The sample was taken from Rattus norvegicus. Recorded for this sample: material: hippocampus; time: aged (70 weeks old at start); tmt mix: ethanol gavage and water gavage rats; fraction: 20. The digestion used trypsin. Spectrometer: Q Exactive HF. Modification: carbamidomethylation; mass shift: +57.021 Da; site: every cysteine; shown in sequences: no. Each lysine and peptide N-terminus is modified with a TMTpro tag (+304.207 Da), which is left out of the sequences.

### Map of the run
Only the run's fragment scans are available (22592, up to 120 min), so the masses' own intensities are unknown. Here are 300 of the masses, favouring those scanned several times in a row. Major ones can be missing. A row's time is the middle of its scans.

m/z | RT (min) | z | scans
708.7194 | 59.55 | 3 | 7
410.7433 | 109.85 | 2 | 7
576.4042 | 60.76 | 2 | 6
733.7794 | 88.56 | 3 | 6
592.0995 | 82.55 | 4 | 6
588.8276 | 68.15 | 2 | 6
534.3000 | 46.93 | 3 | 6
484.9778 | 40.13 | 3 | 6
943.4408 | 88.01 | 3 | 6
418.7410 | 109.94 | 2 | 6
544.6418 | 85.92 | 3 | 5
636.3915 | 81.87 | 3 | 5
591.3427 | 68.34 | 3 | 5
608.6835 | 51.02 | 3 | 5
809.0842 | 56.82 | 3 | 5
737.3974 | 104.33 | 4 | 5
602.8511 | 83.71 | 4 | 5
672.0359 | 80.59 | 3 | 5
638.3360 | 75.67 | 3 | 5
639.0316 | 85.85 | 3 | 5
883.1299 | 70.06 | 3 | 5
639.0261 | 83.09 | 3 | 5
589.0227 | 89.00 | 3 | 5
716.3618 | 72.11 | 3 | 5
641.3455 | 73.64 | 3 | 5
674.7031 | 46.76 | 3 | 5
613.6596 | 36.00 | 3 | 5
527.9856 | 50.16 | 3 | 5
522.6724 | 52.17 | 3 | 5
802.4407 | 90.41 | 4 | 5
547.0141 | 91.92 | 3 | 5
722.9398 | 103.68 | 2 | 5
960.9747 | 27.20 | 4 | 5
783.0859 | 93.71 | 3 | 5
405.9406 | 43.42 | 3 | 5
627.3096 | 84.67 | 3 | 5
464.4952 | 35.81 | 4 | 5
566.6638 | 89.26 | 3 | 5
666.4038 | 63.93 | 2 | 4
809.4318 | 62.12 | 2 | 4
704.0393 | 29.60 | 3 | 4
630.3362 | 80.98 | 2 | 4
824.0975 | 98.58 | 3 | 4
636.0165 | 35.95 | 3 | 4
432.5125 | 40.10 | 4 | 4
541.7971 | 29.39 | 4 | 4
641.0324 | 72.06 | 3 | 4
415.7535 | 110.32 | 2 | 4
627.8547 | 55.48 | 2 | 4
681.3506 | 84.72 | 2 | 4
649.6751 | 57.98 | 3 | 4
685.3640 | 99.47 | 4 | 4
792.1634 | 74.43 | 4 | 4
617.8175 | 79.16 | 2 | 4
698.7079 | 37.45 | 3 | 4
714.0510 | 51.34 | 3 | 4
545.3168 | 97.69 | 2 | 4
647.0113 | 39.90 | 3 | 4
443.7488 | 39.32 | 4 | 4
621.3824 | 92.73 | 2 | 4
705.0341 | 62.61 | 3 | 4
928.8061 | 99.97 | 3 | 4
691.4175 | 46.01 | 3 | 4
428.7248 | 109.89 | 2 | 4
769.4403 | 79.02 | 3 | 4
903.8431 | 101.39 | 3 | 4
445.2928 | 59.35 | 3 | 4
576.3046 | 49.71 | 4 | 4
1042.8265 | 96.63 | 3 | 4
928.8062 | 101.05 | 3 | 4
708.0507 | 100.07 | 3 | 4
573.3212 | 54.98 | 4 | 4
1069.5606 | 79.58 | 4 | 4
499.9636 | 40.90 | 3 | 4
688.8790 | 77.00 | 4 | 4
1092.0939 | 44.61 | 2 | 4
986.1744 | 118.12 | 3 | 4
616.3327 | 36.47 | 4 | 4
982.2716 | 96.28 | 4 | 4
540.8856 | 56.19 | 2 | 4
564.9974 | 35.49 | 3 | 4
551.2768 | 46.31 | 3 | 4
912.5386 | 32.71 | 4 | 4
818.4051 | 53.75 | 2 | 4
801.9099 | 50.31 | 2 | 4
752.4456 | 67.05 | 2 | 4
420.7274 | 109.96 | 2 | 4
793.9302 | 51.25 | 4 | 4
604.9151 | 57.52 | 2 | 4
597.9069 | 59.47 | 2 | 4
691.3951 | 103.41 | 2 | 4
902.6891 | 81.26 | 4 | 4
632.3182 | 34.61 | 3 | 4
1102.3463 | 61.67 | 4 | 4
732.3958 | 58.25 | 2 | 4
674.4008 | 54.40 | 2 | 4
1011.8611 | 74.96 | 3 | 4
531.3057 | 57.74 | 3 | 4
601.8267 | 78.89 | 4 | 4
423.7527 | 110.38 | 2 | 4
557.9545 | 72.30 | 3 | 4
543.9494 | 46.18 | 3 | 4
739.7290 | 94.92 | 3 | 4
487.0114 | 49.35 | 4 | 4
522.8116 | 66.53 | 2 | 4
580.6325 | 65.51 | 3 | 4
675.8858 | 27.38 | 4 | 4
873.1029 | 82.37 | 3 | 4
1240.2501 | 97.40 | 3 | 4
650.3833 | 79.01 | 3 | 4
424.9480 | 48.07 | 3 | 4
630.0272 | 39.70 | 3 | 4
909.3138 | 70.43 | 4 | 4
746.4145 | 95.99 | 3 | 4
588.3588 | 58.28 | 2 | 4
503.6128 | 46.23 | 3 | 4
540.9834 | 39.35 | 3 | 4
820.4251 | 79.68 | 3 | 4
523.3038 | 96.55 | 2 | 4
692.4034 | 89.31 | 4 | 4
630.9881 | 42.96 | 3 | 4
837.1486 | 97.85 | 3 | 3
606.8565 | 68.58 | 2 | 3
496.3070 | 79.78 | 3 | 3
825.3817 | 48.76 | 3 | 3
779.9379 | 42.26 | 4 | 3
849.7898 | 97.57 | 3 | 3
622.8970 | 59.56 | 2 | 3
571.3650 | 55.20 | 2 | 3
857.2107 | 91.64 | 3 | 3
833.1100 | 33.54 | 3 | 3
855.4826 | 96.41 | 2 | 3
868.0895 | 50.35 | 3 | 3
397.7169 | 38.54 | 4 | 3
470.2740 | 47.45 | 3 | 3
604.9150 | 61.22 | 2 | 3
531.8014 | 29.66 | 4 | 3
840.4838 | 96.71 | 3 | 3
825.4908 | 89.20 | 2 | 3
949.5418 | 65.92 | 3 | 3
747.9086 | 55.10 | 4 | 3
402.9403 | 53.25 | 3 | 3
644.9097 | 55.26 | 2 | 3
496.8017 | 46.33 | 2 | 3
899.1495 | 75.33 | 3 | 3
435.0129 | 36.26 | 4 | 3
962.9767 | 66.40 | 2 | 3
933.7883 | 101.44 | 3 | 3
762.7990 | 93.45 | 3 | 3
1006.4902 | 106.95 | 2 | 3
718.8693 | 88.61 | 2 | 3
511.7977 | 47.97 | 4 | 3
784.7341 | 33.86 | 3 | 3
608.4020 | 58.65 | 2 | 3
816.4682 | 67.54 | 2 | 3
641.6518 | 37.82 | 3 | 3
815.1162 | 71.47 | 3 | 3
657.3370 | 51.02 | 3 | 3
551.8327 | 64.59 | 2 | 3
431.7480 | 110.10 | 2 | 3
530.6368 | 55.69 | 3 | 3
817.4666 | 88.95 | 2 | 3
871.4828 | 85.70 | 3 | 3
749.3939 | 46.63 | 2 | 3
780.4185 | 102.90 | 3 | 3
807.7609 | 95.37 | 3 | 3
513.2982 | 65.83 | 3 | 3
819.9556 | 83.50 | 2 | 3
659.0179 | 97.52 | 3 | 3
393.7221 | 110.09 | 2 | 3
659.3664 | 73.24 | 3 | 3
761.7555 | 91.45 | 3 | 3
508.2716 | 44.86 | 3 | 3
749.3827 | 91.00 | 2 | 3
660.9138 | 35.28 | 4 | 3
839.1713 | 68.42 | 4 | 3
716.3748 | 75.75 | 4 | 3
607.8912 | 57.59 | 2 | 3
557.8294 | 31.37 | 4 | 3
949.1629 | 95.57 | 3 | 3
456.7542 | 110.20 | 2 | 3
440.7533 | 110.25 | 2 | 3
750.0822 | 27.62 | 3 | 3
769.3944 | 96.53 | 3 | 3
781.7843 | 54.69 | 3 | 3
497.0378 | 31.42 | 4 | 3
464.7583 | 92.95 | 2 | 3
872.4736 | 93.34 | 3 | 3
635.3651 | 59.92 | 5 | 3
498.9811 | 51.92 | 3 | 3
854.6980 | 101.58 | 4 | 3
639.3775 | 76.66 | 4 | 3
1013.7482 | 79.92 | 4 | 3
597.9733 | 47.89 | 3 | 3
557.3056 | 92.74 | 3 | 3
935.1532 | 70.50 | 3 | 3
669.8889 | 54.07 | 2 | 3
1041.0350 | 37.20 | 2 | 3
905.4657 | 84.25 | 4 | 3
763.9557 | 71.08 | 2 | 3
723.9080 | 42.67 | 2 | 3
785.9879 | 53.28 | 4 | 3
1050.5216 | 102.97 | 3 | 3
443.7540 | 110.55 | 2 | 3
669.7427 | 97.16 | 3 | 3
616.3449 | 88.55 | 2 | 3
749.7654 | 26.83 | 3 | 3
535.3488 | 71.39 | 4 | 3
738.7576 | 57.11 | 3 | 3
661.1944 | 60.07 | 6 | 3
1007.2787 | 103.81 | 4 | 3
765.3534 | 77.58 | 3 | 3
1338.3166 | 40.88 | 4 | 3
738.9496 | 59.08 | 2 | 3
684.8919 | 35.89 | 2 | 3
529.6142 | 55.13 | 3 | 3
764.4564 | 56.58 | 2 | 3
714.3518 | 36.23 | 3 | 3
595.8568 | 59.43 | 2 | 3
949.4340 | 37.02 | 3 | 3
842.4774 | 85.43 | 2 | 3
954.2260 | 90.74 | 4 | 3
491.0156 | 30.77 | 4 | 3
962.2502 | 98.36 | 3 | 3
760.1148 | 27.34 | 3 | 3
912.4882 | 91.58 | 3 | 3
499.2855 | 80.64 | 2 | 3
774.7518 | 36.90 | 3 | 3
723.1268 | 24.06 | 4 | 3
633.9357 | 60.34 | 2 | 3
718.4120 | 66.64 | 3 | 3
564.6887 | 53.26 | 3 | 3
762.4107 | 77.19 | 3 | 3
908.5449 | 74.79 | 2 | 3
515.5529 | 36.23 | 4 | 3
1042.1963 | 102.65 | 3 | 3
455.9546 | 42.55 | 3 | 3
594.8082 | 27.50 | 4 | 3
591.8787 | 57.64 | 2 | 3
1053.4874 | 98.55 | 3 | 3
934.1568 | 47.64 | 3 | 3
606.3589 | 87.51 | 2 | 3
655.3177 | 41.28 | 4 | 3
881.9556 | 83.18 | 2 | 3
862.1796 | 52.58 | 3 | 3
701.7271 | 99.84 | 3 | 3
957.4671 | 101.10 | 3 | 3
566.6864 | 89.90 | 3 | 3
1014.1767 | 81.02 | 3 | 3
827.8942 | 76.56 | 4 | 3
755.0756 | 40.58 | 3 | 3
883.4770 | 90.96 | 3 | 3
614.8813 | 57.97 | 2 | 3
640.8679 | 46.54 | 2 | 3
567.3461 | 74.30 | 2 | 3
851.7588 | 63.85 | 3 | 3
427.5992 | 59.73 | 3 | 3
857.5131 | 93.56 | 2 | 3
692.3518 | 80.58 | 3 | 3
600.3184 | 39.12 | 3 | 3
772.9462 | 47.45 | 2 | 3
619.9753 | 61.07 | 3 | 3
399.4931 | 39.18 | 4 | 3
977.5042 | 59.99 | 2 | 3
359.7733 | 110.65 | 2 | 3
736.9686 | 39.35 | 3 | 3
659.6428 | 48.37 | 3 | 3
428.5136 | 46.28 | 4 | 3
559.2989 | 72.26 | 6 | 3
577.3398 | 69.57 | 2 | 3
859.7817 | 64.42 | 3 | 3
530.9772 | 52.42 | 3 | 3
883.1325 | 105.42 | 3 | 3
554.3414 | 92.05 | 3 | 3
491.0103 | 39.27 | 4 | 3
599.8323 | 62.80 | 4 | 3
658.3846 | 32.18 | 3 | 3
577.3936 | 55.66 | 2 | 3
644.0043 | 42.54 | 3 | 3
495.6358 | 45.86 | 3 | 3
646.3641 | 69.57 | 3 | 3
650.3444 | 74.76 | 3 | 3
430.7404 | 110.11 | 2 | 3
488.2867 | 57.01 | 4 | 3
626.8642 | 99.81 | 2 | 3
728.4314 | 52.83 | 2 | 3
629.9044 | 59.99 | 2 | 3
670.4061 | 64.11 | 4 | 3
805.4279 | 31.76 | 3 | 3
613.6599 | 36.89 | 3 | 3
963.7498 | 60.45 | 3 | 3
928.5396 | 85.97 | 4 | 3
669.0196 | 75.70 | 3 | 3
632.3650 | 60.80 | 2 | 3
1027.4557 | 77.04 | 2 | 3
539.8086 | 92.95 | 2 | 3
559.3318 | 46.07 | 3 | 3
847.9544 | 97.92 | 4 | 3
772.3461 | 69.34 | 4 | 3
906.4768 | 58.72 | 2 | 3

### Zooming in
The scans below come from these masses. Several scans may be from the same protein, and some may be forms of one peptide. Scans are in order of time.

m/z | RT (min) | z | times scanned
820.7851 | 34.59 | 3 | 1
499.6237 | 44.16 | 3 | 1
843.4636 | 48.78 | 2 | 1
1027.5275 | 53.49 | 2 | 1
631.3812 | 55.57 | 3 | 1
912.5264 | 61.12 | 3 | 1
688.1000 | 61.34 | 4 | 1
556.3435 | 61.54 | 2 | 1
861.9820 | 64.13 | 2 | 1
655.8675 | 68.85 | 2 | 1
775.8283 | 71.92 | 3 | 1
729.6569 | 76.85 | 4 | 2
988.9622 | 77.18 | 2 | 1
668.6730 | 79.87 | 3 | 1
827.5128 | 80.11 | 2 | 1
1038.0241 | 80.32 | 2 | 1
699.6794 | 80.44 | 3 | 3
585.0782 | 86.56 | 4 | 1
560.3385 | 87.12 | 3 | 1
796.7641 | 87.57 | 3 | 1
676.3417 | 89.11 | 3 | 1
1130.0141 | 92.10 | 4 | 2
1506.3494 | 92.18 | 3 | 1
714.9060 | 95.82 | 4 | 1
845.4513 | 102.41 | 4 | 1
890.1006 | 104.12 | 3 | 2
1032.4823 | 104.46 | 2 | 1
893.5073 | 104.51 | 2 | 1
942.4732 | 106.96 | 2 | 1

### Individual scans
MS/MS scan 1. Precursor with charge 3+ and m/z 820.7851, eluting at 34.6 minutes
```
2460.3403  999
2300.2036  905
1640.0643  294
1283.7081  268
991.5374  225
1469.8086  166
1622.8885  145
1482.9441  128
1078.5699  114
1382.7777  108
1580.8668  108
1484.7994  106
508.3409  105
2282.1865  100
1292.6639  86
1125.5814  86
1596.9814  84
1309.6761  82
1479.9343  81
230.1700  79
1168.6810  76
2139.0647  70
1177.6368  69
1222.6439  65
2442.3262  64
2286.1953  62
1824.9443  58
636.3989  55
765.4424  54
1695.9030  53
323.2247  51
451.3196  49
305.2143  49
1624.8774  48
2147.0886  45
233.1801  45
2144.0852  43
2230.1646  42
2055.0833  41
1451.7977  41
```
Rank 1: TSGAKDDVSPEEQGK
Estimated probability: 99%
Could also be: -
Protein: RCG51505, isoform CRA_a (Palm3, A6IYB5)
Identified fragments: 2460.3403 parent+, 1283.7081 b7+, 991.5374 y6+, 1469.8086 b9+, 1078.5699 y7+, 1382.7777 b8+, 508.3409 y2+, 1292.6639 y9+, 1168.6810 b6+, 1177.6368 y8+, 1824.9443 b12+, 636.3989 y3+, 765.4424 y4+, 1695.9030 b11+, 451.3196 y1+, 305.2143 cleaved tag, 2055.0833 y14+, 1451.7977 b9-H2O+

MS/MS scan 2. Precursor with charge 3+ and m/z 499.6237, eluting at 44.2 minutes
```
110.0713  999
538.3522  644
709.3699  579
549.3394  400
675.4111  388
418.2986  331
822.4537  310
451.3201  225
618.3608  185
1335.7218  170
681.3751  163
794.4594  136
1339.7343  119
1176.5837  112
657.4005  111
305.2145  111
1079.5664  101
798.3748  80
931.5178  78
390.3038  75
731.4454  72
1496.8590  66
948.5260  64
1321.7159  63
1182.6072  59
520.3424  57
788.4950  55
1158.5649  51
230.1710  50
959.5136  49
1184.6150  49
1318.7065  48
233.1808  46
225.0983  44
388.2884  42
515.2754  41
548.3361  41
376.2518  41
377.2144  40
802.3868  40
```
Rank 1: IMCLHSK
Estimated probability: 99%
Could also be: -
Protein: Calcium/calmodulin-dependent protein kinase kinase 2 (Camkk2, O88831)
Identified fragments: 110.0713 immonium H, 538.3522 y2+, 709.3699 b3+, 549.3394 b2+, 675.4111 y3+, 418.2986 b1+, 822.4537 b4+, 451.3201 y1+, 681.3751 a3+, 794.4594 a4+, 657.4005 y3-H2O+, 305.2145 cleaved tag, 1079.5664 y6+, 931.5178 a5+, 390.3038 a1+, 1496.8590 parent+, 948.5260 y5+, 520.3424 y2-H2O+, 788.4950 y4+, 959.5136 b5+, 225.0983 internal HS

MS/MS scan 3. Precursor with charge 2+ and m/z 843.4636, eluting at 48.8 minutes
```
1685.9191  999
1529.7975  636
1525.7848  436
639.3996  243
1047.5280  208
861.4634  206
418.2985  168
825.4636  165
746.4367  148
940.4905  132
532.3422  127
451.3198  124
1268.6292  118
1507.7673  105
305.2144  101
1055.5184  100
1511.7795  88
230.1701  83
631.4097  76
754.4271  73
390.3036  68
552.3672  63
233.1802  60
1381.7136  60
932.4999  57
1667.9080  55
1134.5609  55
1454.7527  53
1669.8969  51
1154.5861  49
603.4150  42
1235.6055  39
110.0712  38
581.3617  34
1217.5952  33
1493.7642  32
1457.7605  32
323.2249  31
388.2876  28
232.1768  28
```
Rank 1: LNVDDADSTK
Estimated probability: 99%
Could also be: -
Protein: Secretogranin-3 (Scg3, P47868)
Identified fragments: 1685.9191 parent+, 639.3996 y3+, 1047.5280 b7+, 861.4634 b5+, 418.2985 b1+, 825.4636 y5+, 746.4367 b4+, 940.4905 y6+, 532.3422 b2+, 451.3198 y1+, 1268.6292 y9+, 305.2144 cleaved tag, 1055.5184 y7+, 631.4097 b3+, 754.4271 y4+, 390.3036 a1+, 552.3672 y2+, 932.4999 b6+, 1134.5609 b8+, 1154.5861 y8+, 603.4150 a3+, 1235.6055 b9+, 1217.5952 b9-H2O+

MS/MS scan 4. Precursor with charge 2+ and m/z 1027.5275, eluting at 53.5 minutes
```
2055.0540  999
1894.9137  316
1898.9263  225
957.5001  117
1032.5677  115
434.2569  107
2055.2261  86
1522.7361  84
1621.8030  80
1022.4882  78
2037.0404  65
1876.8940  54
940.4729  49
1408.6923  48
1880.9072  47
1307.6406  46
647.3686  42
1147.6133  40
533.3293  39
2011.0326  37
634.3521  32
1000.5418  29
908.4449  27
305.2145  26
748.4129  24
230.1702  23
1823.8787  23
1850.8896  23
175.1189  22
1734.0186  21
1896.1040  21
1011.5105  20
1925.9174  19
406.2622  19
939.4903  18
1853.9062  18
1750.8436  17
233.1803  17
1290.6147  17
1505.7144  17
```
Rank 1: EVNTCNPSTITGTLSR
Estimated probability: 99%
Could also be: -
Protein: Adhesion G protein-coupled receptor B2 (Adgrb2, D3ZN99)
Identified fragments: 1032.5677 y10+, 434.2569 b1+, 1022.4882 b6+, 647.3686 b3+, 533.3293 b2+, 634.3521 y6+, 908.4449 b5+, 305.2145 cleaved tag, 748.4129 b4+, 175.1189 y1+, 406.2622 a1+

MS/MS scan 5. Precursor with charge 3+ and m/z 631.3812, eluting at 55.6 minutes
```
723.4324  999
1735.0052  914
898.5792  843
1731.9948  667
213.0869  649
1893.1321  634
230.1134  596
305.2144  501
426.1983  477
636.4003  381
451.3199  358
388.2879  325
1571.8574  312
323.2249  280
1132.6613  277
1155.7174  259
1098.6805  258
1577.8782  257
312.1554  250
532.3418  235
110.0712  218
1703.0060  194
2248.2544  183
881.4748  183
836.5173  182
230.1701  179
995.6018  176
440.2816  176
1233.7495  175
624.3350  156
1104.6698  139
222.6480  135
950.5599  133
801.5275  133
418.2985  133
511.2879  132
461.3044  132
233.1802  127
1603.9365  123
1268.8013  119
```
Rank 1: SMTLGSLPPKPR
Estimated probability: 99%
Could also be: -
Protein: Adhesion G protein-coupled receptor B2 (Adgrb2, D3ZN99)
Identified fragments: 898.5792 y5+, 305.2144 cleaved tag, 1155.7174 y8+, 881.4748 b6+, 624.3350 b3+, 801.5275 y4+, 1603.9365 b10-NH3+, 1268.8013 y9+

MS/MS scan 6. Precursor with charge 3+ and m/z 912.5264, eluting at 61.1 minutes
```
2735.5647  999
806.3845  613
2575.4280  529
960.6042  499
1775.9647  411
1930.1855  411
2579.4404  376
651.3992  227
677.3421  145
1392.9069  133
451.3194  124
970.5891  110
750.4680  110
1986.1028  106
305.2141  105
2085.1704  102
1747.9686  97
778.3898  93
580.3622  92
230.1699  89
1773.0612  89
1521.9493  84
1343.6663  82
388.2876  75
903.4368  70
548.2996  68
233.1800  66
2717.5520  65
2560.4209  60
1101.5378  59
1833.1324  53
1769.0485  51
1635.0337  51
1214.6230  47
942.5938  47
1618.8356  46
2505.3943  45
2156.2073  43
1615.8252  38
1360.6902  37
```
Rank 1: GGEEEPPTIEKPLVAEK
Estimated probability: 99%
Could also be: -
Protein: RCG51505, isoform CRA_a (Palm3, A6IYB5)
Identified fragments: 2735.5647 parent+, 806.3845 b5+, 960.6042 y6+, 1775.9647 b11+, 1930.1855 y12+, 651.3992 y3+, 677.3421 b4+, 1392.9069 y7+, 451.3194 y1+, 970.5891 internal PPTIEK, 750.4680 y4+, 1986.1028 b13+, 305.2141 cleaved tag, 2085.1704 b14+, 1747.9686 a11+, 778.3898 a5+, 580.3622 y2+, 1521.9493 y8+, 1343.6663 b10+, 903.4368 b6+, 548.2996 b3+, 1101.5378 b8+, 1833.1324 y11+, 1635.0337 y9+, 1214.6230 b9+, 942.5938 y6-H2O+, 2156.2073 b15+

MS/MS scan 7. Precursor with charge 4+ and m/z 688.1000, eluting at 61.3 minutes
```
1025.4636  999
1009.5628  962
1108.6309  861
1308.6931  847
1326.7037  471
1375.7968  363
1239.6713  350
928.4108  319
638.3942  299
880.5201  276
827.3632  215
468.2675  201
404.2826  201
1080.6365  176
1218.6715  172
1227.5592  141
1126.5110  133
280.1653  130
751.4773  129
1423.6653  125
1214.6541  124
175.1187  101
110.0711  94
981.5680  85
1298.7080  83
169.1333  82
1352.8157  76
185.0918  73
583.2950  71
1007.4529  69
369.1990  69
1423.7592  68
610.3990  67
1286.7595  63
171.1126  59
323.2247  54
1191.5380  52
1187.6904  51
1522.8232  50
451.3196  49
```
Rank 1: VPHLEEVMSPVTTPTDEDVGHR
Estimated probability: 99%
Could also be: -
Protein: GRAM domain containing 1B (Gramd1b, A0ABK0LIC7)
Identified fragments: 1025.4636 y9+, 1009.5628 b6+, 1108.6309 b7+, 1308.6931 b9-H2O+, 1326.7037 b9+, 1239.6713 b8+, 928.4108 y8+, 638.3942 b3+, 880.5201 b5+, 827.3632 y7+, 468.2675 y4+, 404.2826 b1+, 1080.6365 a7+, 1227.5592 y11+, 1126.5110 y10+, 751.4773 b4+, 175.1187 y1+, 110.0711 immonium H, 981.5680 a6+, 1298.7080 a9+, 185.0918 internal SP, 583.2950 y5+, 1007.4529 y9-H2O+, 369.1990 y3+, 1423.7592 b10+, 610.3990 a3+, 1522.8232 b11+

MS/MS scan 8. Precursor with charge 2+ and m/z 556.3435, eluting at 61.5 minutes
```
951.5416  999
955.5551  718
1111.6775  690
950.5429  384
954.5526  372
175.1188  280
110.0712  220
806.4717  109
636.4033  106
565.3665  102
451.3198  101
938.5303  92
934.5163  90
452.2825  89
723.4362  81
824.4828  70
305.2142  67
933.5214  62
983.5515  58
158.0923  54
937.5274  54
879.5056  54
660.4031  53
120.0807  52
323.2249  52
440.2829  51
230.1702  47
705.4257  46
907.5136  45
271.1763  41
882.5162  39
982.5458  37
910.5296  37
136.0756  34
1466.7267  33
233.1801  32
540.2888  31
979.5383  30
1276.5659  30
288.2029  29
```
Rank 1: FLASTLR
Estimated probability: 99%
Could also be: -
Protein: NACHT and WD repeat domain containing 2 (Nwd2, A0A0G2JZT1)
Identified fragments: 1111.6775 parent+, 175.1188 y1+, 806.4717 b5-H2O+, 636.4033 b3+, 565.3665 b2+, 452.2825 b1+, 723.4362 b4+, 824.4828 b5+, 305.2142 cleaved tag, 158.0923 y1-NH3+, 660.4031 y6+, 120.0807 immonium F, 705.4257 b4-H2O+, 271.1763 y2-NH3+, 288.2029 y2+

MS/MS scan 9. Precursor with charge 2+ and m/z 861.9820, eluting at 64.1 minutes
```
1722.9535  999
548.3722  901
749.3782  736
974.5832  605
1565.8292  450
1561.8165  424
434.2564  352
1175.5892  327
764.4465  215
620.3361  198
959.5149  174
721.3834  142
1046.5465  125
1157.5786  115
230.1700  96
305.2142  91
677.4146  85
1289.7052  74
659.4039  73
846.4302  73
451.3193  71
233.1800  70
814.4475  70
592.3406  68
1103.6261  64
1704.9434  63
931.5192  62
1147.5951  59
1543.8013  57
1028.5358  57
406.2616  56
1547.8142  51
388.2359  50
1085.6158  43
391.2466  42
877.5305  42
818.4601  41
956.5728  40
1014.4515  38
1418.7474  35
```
Rank 1: EWEPLSEPK
Estimated probability: 99%
Could also be: -
Protein: Calcium/calmodulin-dependent protein kinase kinase 2 (Camkk2, O88831)
Identified fragments: 1722.9535 parent+, 548.3722 y2+, 749.3782 b3+, 974.5832 y6+, 434.2564 b1+, 1175.5892 b7+, 764.4465 y4+, 620.3361 b2+, 959.5149 b5+, 721.3834 a3+, 1046.5465 b6+, 1157.5786 b7-H2O+, 305.2142 cleaved tag, 677.4146 y3+, 1289.7052 y8+, 659.4039 y3-H2O+, 846.4302 b4+, 451.3193 y1+, 592.3406 a2+, 1103.6261 y7+, 931.5192 a5+, 1147.5951 a7+, 1028.5358 b6-H2O+, 406.2616 a1+, 1085.6158 y7-H2O+, 877.5305 y5+, 956.5728 y6-H2O+

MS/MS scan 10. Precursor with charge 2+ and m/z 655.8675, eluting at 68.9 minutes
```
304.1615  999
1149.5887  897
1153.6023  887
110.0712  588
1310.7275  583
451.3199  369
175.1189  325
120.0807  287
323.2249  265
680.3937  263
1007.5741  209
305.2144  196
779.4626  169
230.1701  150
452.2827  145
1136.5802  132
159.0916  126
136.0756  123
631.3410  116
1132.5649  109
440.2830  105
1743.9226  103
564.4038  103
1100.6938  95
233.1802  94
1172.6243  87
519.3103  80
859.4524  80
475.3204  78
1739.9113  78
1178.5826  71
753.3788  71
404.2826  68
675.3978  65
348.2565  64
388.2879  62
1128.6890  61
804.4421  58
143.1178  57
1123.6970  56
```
Rank 1: FVEVLDER
Estimated probability: 99%
Could also be: -
Protein: Small G protein signaling modulator 3 (Sgsm3, Q6P6R7)
Identified fragments: 304.1615 y2+, 1310.7275 parent+, 175.1189 y1+, 120.0807 immonium F, 680.3937 b3+, 1007.5741 b6+, 305.2144 cleaved tag, 779.4626 b4+, 452.2827 b1+, 631.3410 y5+, 859.4524 y7+

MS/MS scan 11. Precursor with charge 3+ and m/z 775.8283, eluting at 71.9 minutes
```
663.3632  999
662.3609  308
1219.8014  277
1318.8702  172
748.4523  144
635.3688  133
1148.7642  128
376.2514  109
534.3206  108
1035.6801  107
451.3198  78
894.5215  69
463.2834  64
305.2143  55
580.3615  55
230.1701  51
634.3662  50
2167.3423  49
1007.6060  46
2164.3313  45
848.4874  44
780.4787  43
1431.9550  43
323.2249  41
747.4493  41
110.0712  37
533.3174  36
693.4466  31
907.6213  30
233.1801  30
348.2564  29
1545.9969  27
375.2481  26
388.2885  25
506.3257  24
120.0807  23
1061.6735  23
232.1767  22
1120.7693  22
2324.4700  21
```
Rank 1: KVAQLAVINSLEK
Estimated probability: 99%
Could also be: -
Protein: Neurofibromin (Nf1, P97526)
Identified fragments: 1219.8014 b6+, 1318.8702 b7+, 1148.7642 b5+, 1035.6801 b4+, 451.3198 y1+, 894.5215 y5+, 305.2143 cleaved tag, 580.3615 y2+, 1007.6060 y6+, 780.4787 y4+, 1431.9550 b8+, 693.4466 y3+, 907.6213 b3+, 1545.9969 b9+, 1120.7693 a5+

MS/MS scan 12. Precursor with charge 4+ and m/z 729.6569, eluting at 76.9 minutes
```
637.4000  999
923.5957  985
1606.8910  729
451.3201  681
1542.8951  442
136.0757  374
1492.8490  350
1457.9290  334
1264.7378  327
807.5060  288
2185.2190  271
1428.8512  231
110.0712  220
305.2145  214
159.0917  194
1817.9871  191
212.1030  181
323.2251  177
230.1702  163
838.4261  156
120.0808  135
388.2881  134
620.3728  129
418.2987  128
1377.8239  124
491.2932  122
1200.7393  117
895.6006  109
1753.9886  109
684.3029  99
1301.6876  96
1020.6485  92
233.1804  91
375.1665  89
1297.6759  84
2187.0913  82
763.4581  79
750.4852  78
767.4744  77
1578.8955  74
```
Rank 1: WKPPM[+15.9949]IDNPNYQGIWK
Estimated probability: 75%
Could also be: WKPP[+15.9949]MIDNPNYQGIWK 20%
Positional isomers that this scan does not fully resolve.
Protein: Calnexin (Canx, P35565)
Identified fragments (top candidate): 637.4000 y2+, 923.5957 b2+, 1606.8910 b8+, 451.3201 y1+, 1542.8951 b8-CH4SO+, 136.0757 immonium Y, 1492.8490 b7+, 1264.7378 b5+, 807.5060 y4+, 1428.8512 b7-CH4SO+, 305.2145 cleaved tag, 159.0917 immonium W, 1817.9871 b10+, 212.1030 internal NP, 620.3728 y2-NH3+, 1377.8239 b6+, 491.2932 b1+, 1200.7393 b5-CH4SO+, 895.6006 a2+, 1753.9886 b10-CH4SO+, 684.3029 internal PPM[+15.9949]IDN, 1020.6485 b3+, 375.1665 internal PNY, 750.4852 y3+, 1578.8955 a8+

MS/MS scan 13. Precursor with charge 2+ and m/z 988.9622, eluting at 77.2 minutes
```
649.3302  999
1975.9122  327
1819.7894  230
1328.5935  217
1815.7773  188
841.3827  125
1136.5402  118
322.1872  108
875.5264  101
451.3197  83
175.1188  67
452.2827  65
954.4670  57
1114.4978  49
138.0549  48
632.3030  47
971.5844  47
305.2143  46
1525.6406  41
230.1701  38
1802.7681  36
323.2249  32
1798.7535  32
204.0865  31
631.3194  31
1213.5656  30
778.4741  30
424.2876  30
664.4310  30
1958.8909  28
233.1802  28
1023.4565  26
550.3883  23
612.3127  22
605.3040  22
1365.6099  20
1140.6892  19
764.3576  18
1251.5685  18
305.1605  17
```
Rank 1: FCNDLCVDPTEFR
Estimated probability: 99%
Could also be: -
Protein: DCN1-like protein 3 (Dcun1d3, Q4V8B2)
Identified fragments: 649.3302 y5+, 1328.5935 b8+, 841.3827 b4+, 1136.5402 y9+, 322.1872 y2+, 175.1188 y1+, 452.2827 b1+, 954.4670 b5+, 1114.4978 b6+, 632.3030 y5-NH3+, 305.2143 cleaved tag, 1525.6406 y12+, 631.3194 y5-H2O+, 1213.5656 b7+, 424.2876 a1+, 1023.4565 y8+, 612.3127 b2+, 1365.6099 y11+, 764.3576 y6+, 1251.5685 y10+, 305.1605 y2-NH3+

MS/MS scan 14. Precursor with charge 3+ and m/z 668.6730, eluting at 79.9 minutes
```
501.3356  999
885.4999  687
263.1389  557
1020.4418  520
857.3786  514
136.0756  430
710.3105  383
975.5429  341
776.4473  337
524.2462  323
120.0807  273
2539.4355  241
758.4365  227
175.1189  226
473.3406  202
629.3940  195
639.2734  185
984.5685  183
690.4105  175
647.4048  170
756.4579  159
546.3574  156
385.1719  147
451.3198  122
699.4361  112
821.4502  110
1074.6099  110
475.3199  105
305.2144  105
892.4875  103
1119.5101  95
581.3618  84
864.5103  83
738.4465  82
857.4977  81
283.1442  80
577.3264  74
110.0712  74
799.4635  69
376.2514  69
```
Rank 1: PVPTGEVYFADSFDR
Estimated probability: 99%
Could also be: -
Protein: Calnexin (Canx, P35565)
Identified fragments: 501.3356 b2+, 885.4999 b6+, 263.1389 internal VY, 1020.4418 y8+, 857.3786 y7+, 136.0756 immonium Y, 710.3105 y6+, 524.2462 y4+, 120.0807 immonium F, 175.1189 y1+, 473.3406 a2+, 639.2734 y5+, 984.5685 b7+, 756.4579 b5+, 385.1719 internal PTGE, 699.4361 b4+, 305.2144 cleaved tag, 1119.5101 y9+, 738.4465 b5-H2O+

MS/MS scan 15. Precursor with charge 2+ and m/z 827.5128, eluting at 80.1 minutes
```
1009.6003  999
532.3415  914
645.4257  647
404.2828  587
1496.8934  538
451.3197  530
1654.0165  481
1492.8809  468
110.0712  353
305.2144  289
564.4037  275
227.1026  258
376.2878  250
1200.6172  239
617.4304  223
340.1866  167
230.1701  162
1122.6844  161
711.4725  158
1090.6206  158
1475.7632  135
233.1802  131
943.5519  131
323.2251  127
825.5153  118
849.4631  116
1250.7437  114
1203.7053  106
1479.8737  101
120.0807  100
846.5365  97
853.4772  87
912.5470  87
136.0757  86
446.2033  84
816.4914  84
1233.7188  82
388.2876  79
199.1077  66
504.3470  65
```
Rank 1: VQLPSNFLK
Estimated probability: 99%
Could also be: -
Protein: NACHT and WD repeat domain containing 2 (Nwd2, A0A0G2JZT1)
Identified fragments: 1009.6003 y6+, 532.3415 b2+, 645.4257 b3+, 404.2828 b1+, 451.3197 y1+, 1654.0165 parent+, 305.2144 cleaved tag, 564.4037 y2+, 376.2878 a1+, 617.4304 a3+, 1122.6844 y7+, 711.4725 y3+, 1090.6206 b7+, 943.5519 b6+, 825.5153 y4+, 1250.7437 y8+, 1203.7053 b8+, 120.0807 immonium F, 912.5470 y5+, 446.2033 internal PSNF, 1233.7188 y8-NH3+, 504.3470 a2+

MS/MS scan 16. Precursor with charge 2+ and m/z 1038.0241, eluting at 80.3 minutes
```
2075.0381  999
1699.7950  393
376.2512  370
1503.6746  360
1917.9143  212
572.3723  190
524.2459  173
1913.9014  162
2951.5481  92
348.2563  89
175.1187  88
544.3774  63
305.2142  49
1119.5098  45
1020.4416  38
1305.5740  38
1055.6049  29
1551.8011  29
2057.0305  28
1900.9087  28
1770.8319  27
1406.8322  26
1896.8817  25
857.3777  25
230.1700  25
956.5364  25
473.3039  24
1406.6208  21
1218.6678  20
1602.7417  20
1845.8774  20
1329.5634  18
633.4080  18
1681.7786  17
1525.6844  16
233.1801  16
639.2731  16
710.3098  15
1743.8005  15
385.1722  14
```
Against scan 14, the neutral mass is about 71.04 Da heavier. Shared peaks include scan 14's y1+, y4+, y5+, y6+, y7+, y8+ and y9+. Shifted by that mass: that scan's b2+ to 572.3723 (b3+ here), b6+ to 956.5364 (b7+ here), b7+ to 1055.6049 (b8+ here).
Rank 1: APVPTGEVYFADSFDR
Estimated probability: 99%
Could also be: -
Protein: Calnexin (Canx, P35565)
Identified fragments: 2075.0381 parent+, 1699.7950 y15+, 376.2512 b1+, 1503.6746 y13+, 572.3723 b3+, 524.2459 y4+, 348.2563 a1+, 175.1187 y1+, 544.3774 a3+, 305.2142 cleaved tag, 1119.5098 y9+, 1020.4416 y8+, 1305.5740 y11+, 1055.6049 b8+, 1551.8011 b12+, 857.3777 y7+, 956.5364 b7+, 473.3039 b2+, 1406.6208 y12+, 1218.6678 b9+, 1602.7417 y14+, 1681.7786 y15-H2O+, 639.2731 y5+, 710.3098 y6+, 385.1722 internal PTGE

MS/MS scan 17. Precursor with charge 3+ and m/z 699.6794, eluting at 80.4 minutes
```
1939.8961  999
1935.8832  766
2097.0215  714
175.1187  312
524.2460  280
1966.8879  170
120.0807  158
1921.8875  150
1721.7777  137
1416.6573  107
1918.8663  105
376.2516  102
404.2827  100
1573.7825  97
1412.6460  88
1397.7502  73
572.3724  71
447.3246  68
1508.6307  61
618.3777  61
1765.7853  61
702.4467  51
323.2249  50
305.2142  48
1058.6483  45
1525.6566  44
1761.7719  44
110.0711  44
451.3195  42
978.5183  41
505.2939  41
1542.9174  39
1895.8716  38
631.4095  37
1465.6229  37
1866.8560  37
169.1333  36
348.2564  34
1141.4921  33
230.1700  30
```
Rank 1: APVPTGEVYFADSFDR + a sodium ion in place of a proton (+21.982 Da) (site open)
Estimated probability: 40%
Could also be: something unlisted 60%
Protein: Calnexin (Canx, P35565), if the peptide is right
Identified fragments: 2097.0215 parent+, 175.1187 y1+, 524.2460 y4+, 120.0807 immonium F, 1721.7777 y15+, 376.2516 b1+, 1573.7825 b12+, 572.3724 b3+, 1508.6307 y13-NH3+, 305.2142 cleaved tag, 1525.6566 y13+, 978.5183 b7+, 348.2564 a1+

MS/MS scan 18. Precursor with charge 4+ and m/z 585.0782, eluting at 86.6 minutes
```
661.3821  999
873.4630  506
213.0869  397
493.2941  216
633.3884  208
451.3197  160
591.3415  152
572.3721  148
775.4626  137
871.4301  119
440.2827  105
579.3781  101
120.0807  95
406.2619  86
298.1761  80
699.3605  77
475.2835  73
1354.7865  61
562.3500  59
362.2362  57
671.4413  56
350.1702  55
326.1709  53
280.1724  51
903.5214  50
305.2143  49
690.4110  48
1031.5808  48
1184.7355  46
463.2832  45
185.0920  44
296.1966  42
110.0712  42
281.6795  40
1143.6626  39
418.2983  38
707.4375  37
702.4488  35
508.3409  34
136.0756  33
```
Rank 1: SAQALQQLEDELQQK
Estimated probability: 99%
Could also be: -
Protein: Rat GCP360 (Golgb1, Q63714)
Identified fragments: 451.3197 y1+, 591.3415 b3+, 775.4626 b5+, 579.3781 y2+, 475.2835 y5++, 562.3500 y2-NH3+, 903.5214 b6+, 305.2143 cleaved tag, 690.4110 y3-NH3+, 1031.5808 b7+, 463.2832 b2+, 281.6795 y2-NH3++, 707.4375 y3+

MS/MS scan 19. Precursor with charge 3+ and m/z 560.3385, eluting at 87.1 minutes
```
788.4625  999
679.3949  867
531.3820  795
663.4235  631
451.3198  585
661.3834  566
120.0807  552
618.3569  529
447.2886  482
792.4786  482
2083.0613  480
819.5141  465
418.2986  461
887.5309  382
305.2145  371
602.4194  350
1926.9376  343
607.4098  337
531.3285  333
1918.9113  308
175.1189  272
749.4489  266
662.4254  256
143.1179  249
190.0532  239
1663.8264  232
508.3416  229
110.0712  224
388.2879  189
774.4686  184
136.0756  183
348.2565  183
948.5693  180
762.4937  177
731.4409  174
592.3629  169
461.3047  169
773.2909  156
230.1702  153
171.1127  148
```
Rank 1: SLSSIVGLSGVSLR
Estimated probability: 98%
Could also be: -
Protein: Potassium voltage-gated channel subfamily C member 3 (Kcnc3, A0A8J8XF86)
Identified fragments: 788.4625 y8+, 679.3949 b4+, 661.3834 b4-H2O+, 618.3569 y6+, 792.4786 b5+, 887.5309 y9+, 305.2145 cleaved tag, 531.3285 y5+, 175.1189 y1+, 774.4686 b5-H2O+, 948.5693 b7+, 731.4409 y7+, 592.3629 b3+

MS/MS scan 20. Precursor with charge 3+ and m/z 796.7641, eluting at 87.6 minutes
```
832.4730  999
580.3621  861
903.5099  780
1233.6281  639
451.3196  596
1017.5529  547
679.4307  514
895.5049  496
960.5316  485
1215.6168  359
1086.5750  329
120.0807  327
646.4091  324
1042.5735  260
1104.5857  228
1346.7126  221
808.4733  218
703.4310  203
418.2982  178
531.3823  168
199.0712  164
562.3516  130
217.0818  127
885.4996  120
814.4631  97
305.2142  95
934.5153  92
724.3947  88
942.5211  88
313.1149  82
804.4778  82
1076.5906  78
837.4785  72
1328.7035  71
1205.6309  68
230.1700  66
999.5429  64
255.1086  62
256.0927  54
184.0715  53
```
Rank 1: LLDGEAGGSELFSEVEK
Estimated probability: 99%
Could also be: -
Protein: RCG51505, isoform CRA_a (Palm3, A6IYB5)
Identified fragments: 832.4730 b5+, 580.3621 y2+, 903.5099 b6+, 1233.6281 b10+, 451.3196 y1+, 1017.5529 b8+, 679.4307 y3+, 895.5049 y5+, 960.5316 b7+, 1215.6168 b10-H2O+, 1086.5750 b9-H2O+, 120.0807 immonium F, 646.4091 b3+, 1042.5735 y6+, 1104.5857 b9+, 1346.7126 b11+, 808.4733 y4+, 703.4310 b4+, 418.2982 b1+, 531.3823 b2+, 199.0712 internal SE-H2O, 562.3516 y2-H2O+, 217.0818 internal SE, 885.4996 b6-H2O+, 814.4631 b5-H2O+, 305.2142 cleaved tag, 942.5211 b7-H2O+, 804.4778 a5+, 1076.5906 a9+, 1328.7035 b11-H2O+, 1205.6309 a10+, 999.5429 b8-H2O+

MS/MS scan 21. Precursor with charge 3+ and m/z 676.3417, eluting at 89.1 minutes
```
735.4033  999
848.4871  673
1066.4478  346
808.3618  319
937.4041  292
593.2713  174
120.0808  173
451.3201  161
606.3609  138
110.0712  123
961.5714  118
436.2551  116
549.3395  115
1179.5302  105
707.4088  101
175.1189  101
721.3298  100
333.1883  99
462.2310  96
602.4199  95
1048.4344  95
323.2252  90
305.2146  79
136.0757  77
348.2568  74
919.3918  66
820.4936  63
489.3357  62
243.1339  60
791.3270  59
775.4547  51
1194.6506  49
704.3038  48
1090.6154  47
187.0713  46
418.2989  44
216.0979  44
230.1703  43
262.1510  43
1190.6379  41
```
Rank 1: MLGELLEESQMEASR
Estimated probability: 99%
Could also be: -
Protein: TNFAIP3-interacting protein 1 (Tnip1, A6HEJ9)
Identified fragments: 735.4033 b4+, 848.4871 b5+, 1066.4478 y9+, 808.3618 y7+, 937.4041 y8+, 593.2713 y5+, 606.3609 b3+, 961.5714 b6+, 436.2551 b1+, 549.3395 b2+, 1179.5302 y10+, 707.4088 a4+, 175.1189 y1+, 721.3298 y6+, 333.1883 y3+, 462.2310 y4+, 1048.4344 y9-H2O+, 305.2146 cleaved tag, 919.3918 y8-H2O+, 820.4936 a5+, 243.1339 internal EL, 704.3038 y6-NH3+, 1090.6154 b7+, 187.0713 internal GE, 216.0979 internal SQ, 262.1510 y2+

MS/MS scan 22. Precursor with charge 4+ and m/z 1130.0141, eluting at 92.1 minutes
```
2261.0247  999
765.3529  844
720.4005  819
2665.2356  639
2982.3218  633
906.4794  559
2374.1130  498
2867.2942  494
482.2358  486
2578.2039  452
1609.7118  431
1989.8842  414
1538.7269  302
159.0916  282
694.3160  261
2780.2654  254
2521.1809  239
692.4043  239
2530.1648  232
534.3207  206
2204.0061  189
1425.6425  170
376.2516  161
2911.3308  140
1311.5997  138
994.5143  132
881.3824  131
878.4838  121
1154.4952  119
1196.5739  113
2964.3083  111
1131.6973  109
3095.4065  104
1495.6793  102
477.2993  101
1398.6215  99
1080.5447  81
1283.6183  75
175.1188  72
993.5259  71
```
Rank 1: ATGWWSSDDNLDSDSGFLGGRPPGEPGGPFCLDAPDGSYR
Estimated probability: 90%
Could also be: -
Protein: Disks large-associated protein 3 (Dlgap3, P97838)
Identified fragments: 765.3529 y7+, 720.4005 b4+, 906.4794 b5+, 482.2358 y4+, 159.0916 immonium W, 694.3160 y6+, 2780.2654 b24+, 692.4043 a4+, 534.3207 b3+, 376.2516 b1+, 878.4838 a5+, 477.2993 b2+, 1080.5447 b7+, 175.1188 y1+

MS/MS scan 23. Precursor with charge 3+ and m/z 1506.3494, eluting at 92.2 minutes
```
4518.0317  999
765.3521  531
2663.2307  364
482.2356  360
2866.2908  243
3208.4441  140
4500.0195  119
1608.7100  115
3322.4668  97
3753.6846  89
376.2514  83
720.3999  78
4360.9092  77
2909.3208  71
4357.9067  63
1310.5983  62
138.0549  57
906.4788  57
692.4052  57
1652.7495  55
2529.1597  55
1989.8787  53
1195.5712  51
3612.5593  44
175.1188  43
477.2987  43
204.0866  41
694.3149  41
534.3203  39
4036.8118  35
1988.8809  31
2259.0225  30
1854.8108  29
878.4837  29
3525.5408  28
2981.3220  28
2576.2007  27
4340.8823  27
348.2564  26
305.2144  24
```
The same neutral mass as scan 22, in a different charge state and at about the same time. Shared peaks include that scan's b2+, b3+, b4+, b5+, y1+, y4+, y6+ and y7+.
Rank 1: ATGWWSSDDNLDSDSGFLGGRPPGEPGGPFCLDAPDGSYR
Estimated probability: 90%
Could also be: -
Protein: Disks large-associated protein 3 (Dlgap3, P97838)
Identified fragments: 765.3521 y7+, 2663.2307 y26+, 482.2356 y4+, 1608.7100 y15+, 3322.4668 y32+, 376.2514 b1+, 720.3999 b4+, 2909.3208 b25+, 1310.5983 b9+, 906.4788 b5+, 692.4052 a4+, 1652.7495 b12+, 2529.1597 b21+, 1989.8787 y19+ iso1, 1195.5712 b8+, 175.1188 y1+, 477.2987 b2+, 694.3149 y6+, 534.3203 b3+, 1988.8809 y19+, 2259.0225 b18+, 1854.8108 b14+, 878.4837 a5+, 2576.2007 y25+, 348.2564 a1+, 305.2144 cleaved tag

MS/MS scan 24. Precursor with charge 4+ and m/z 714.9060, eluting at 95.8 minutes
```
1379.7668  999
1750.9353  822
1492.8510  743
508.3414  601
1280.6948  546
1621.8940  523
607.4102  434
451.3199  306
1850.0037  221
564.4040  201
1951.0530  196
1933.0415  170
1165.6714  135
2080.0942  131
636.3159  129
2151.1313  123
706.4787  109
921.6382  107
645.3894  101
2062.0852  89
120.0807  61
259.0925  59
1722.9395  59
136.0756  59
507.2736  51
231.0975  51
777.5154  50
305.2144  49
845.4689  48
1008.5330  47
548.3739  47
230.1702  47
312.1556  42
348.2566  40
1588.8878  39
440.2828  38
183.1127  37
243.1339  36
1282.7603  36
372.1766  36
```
Rank 1: SDEPKDVIEEVTEAVVGK
Estimated probability: 99%
Could also be: -
Protein: Rat GCP360 (Golgb1, Q63714)
Identified fragments: 1379.7668 b7+, 1750.9353 b10+, 1492.8510 b8+, 508.3414 y2+, 1280.6948 b6+, 1621.8940 b9+, 607.4102 y3+, 451.3199 y1+, 1850.0037 b11+, 1951.0530 b12+, 1933.0415 b12-H2O+, 1165.6714 b5+, 2080.0942 b13+, 636.3159 b3+, 2151.1313 b14+, 706.4787 y4+, 645.3894 internal PKD, 2062.0852 b13-H2O+, 259.0925 internal EE, 1722.9395 a10+, 507.2736 b2+, 231.0975 internal TE, 777.5154 y5+, 305.2144 cleaved tag, 243.1339 internal IE, 372.1766 internal IEE

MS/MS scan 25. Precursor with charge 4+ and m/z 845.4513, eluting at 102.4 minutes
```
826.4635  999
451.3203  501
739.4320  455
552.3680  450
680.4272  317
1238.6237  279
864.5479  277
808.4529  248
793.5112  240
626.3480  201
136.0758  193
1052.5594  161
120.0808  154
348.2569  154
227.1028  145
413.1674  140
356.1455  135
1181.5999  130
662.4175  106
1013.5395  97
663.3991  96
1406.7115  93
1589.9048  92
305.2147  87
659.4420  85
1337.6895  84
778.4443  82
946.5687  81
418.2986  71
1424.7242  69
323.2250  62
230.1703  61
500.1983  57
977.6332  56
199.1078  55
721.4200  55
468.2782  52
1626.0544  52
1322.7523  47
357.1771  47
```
Rank 1: YGTISPEEGVSYLENLDETIALQTK
Estimated probability: 99%
Could also be: -
Protein: Secretogranin-3 (Scg3, P47868)
Identified fragments: 826.4635 b5+, 451.3203 y1+, 739.4320 b4+, 552.3680 y2+, 680.4272 y3+, 1238.6237 b9+, 864.5479 y5+, 808.4529 b5-H2O+, 793.5112 y4+, 626.3480 b3+, 136.0758 immonium Y, 1052.5594 b7+, 227.1028 internal PE, 413.1674 internal PEEG, 356.1455 internal PEE, 1181.5999 b8+, 662.4175 y3-H2O+, 663.3991 y3-NH3+, 1406.7115 b11-H2O+, 305.2147 cleaved tag, 1337.6895 b10+, 1424.7242 b11+, 977.6332 y6+, 199.1078 internal PE-CO, 721.4200 b4-H2O+, 468.2782 b1+, 1322.7523 y9+, 357.1771 internal LEN

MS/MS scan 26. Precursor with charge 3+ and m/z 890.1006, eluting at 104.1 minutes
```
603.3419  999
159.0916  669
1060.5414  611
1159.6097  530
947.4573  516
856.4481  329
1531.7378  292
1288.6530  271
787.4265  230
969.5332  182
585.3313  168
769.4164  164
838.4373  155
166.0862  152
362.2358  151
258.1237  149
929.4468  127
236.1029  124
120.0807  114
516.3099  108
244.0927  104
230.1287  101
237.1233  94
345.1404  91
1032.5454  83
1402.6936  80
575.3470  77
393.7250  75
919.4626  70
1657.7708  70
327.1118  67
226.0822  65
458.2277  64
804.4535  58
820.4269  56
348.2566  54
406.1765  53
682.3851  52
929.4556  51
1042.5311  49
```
Rank 1: GPGSPSCLVENEGSLTENIWAF
Estimated probability: 99%
Could also be: -
Protein: SH2 domain containing 5 (Sh2d5, A0A096MJD8)
Identified fragments: 603.3419 b4+, 159.0916 immonium W, 1060.5414 b8+, 1159.6097 b9+, 947.4573 b7+, 1531.7378 b12+, 1288.6530 b10+, 787.4265 b6+, 585.3313 b4-H2O+, 769.4164 b6-H2O+, 166.0862 y1+, 362.2358 b1+, 258.1237 internal WA, 929.4468 b7-H2O+, 120.0807 immonium F, 516.3099 b3+, 244.0927 internal EN, 230.1287 internal WA-CO, 237.1233 y2+, 345.1404 internal TEN, 1032.5454 a8+, 1402.6936 b11+, 575.3470 a4+, 919.4626 a7+, 1657.7708 b14-H2O+, 226.0822 internal EN-H2O, 458.2277 internal LTEN, 682.3851 b5-H2O+, 1042.5311 b8-H2O+

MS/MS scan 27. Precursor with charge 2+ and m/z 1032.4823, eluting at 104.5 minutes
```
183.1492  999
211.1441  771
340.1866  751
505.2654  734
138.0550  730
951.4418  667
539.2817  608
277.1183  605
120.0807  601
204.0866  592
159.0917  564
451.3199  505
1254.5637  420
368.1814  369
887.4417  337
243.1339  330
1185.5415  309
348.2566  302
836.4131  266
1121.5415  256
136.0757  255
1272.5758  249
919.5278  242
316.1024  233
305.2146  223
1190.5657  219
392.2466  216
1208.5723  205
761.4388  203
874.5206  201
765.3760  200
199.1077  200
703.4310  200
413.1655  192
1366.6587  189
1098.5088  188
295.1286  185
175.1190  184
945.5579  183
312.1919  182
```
Rank 1: SM[+15.9949]PEADFSSWTPLEF
Estimated probability: 99%
Could also be: -
Protein: Dihydropteridine reductase (Qdpr, P11348)
Identified fragments: 340.1866 internal PLE, 505.2654 y4+, 951.4418 b6+, 539.2817 b2+, 277.1183 y2-H2O+, 120.0807 immonium F, 159.0917 immonium W, 1254.5637 b9-H2O+, 887.4417 b6-CH4SO+, 1185.5415 b8+, 836.4131 b5+, 1121.5415 b8-CH4SO+, 1272.5758 b9+, 305.2146 cleaved tag, 392.2466 b1+, 1208.5723 b9-CH4SO+, 765.3760 b4+, 413.1655 internal PEAD, 1098.5088 b7+, 295.1286 y2+, 312.1919 internal TPL

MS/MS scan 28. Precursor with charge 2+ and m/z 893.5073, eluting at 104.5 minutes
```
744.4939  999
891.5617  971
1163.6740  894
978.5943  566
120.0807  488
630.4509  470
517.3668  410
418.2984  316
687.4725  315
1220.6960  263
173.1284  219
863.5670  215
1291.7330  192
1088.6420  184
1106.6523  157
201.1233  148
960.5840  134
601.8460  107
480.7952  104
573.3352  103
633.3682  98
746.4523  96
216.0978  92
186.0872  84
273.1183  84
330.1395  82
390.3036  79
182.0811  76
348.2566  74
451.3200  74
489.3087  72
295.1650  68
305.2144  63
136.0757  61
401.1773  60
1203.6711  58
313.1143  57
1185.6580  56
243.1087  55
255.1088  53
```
Rank 1: IVLGGFSQGGALSLY
Estimated probability: 99%
Could also be: -
Protein: Acyl-protein thioesterase 2 (Lypla2, Q9QYL8)
Identified fragments: 744.4939 b5+, 891.5617 b6+, 1163.6740 b9+, 978.5943 b7+, 120.0807 immonium F, 630.4509 b3+, 517.3668 b2+, 418.2984 b1+, 687.4725 b4+, 1220.6960 b10+, 173.1284 internal LS-CO, 863.5670 a6+, 1291.7330 b11+, 1088.6420 b8-H2O+, 1106.6523 b8+, 201.1233 internal LS, 960.5840 b7-H2O+, 216.0978 internal SQ, 186.0872 internal QG, 273.1183 internal SQG, 330.1395 internal SQGG, 390.3036 a1+, 182.0811 y1+, 295.1650 y2+, 305.2144 cleaved tag, 136.0757 immonium Y, 1203.6711 b10-NH3+, 243.1087 internal QGG, 255.1088 internal SQG-H2O

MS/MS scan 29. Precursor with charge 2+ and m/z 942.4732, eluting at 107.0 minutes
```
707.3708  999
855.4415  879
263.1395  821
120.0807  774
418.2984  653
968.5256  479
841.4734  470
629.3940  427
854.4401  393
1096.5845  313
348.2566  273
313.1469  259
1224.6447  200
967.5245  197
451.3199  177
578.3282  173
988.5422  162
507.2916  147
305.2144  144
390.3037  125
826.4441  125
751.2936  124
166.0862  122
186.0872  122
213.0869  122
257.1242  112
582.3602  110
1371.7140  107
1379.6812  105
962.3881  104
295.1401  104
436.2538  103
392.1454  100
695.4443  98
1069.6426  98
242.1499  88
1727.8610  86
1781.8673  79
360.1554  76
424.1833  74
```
Rank 1: IPNPDFFEDLEPF
Estimated probability: 99%
Could also be: -
Protein: Calnexin (Canx, P35565)
Identified fragments: 263.1395 y2+, 120.0807 immonium F, 418.2984 b1+, 841.4734 b5+, 629.3940 b3+, 988.5422 b6+, 305.2144 cleaved tag, 390.3037 a1+, 751.2936 internal PDFFED, 166.0862 y1+, 1379.6812 b9+, 392.1454 internal FED, 360.1554 internal PDF, 424.1833 internal FFE

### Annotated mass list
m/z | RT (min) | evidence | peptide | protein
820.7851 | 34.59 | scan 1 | TSGAKDDVSPEEQGK | Palm3
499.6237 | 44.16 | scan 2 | IMCLHSK | Camkk2
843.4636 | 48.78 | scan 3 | LNVDDADSTK | Scg3
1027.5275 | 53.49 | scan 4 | EVNTCNPSTITGTLSR | Adgrb2
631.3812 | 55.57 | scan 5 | SMTLGSLPPKPR | Adgrb2
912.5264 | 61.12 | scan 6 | GGEEEPPTIEKPLVAEK | Palm3
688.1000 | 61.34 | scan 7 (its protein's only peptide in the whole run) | VPHLEEVMSPVTTPTDEDVGHR | Gramd1b (rests on one peptide)
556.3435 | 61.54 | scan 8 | FLASTLR | Nwd2
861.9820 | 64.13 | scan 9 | EWEPLSEPK | Camkk2
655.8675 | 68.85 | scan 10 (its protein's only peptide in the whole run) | FVEVLDER | Sgsm3 (rests on one peptide)
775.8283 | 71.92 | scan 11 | KVAQLAVINSLEK | Nf1
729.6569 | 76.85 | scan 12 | WKPPM[+15.9949]IDNPNYQGIWK (site uncertain) | Canx
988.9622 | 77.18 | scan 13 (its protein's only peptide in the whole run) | FCNDLCVDPTEFR | Dcun1d3 (rests on one peptide)
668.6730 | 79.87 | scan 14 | PVPTGEVYFADSFDR | Canx
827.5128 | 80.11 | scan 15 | VQLPSNFLK | Nwd2
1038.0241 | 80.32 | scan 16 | APVPTGEVYFADSFDR | Canx
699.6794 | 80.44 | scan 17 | APVPTGEVYFADSFDR and a sodium ion in place of a proton (+21.982 Da), position not fixed by the fragments (only a guess) | Canx, if the peptide is right
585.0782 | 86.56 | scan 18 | SAQALQQLEDELQQK | Golgb1
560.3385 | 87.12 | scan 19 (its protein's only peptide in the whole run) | SLSSIVGLSGVSLR | Kcnc3 (rests on one peptide)
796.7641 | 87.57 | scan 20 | LLDGEAGGSELFSEVEK | Palm3
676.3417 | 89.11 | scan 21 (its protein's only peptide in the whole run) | MLGELLEESQMEASR | Tnip1 (rests on one peptide)
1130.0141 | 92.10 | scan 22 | ATGWWSSDDNLDSDSGFLGGRPPGEPGGPFCLDAPDGSYR | Dlgap3
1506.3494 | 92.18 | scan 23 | ATGWWSSDDNLDSDSGFLGGRPPGEPGGPFCLDAPDGSYR | Dlgap3
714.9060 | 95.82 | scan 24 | SDEPKDVIEEVTEAVVGK | Golgb1
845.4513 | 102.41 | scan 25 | YGTISPEEGVSYLENLDETIALQTK | Scg3
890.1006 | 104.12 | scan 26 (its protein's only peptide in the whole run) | GPGSPSCLVENEGSLTENIWAF | Sh2d5 (rests on one peptide)
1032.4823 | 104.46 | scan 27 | SM[+15.9949]PEADFSSWTPLEF | Qdpr
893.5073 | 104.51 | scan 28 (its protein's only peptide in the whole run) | IVLGGFSQGGALSLY | Lypla2 (rests on one peptide)
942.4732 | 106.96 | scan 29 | IPNPDFFEDLEPF | Canx

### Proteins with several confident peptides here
- Scans 1, 6 and 20: 3 peptides of RCG51505, isoform CRA_a (Palm3, A6IYB5). These scans cover residues 482-498 and 575-606 of its 733 residues.
- Scans 2 and 9: 2 peptides of Calcium/calmodulin-dependent protein kinase kinase 2 (Camkk2, O88831). These scans cover residues 394-400 and 523-531 of its 587 residues.
- Scans 3 and 25: 2 peptides of Secretogranin-3 (Scg3, P47868). These scans cover residues 106-115 and 319-343 of its 471 residues.
- Scans 4 and 5: 2 peptides of Adhesion G protein-coupled receptor B2 (Adgrb2, D3ZN99). These scans cover residues 1251-1266 and 1524-1535 of its 1560 residues.
- Scans 8 and 15: 2 peptides of NACHT and WD repeat domain containing 2 (Nwd2, A0A0G2JZT1). These scans cover residues 903-909 and 1529-1537 of its 1754 residues.
- Scans 12, 14, 16 and 29: 4 peptides of Calnexin (Canx, P35565). These scans cover residues 63-78, 384-399 and 403-415 of its 591 residues. Scan 17 may belong here too.
- Scans 18 and 24: 2 peptides of Rat GCP360 (Golgb1, Q63714). These scans cover residues 374-388 and 1715-1732 of its 3187 residues.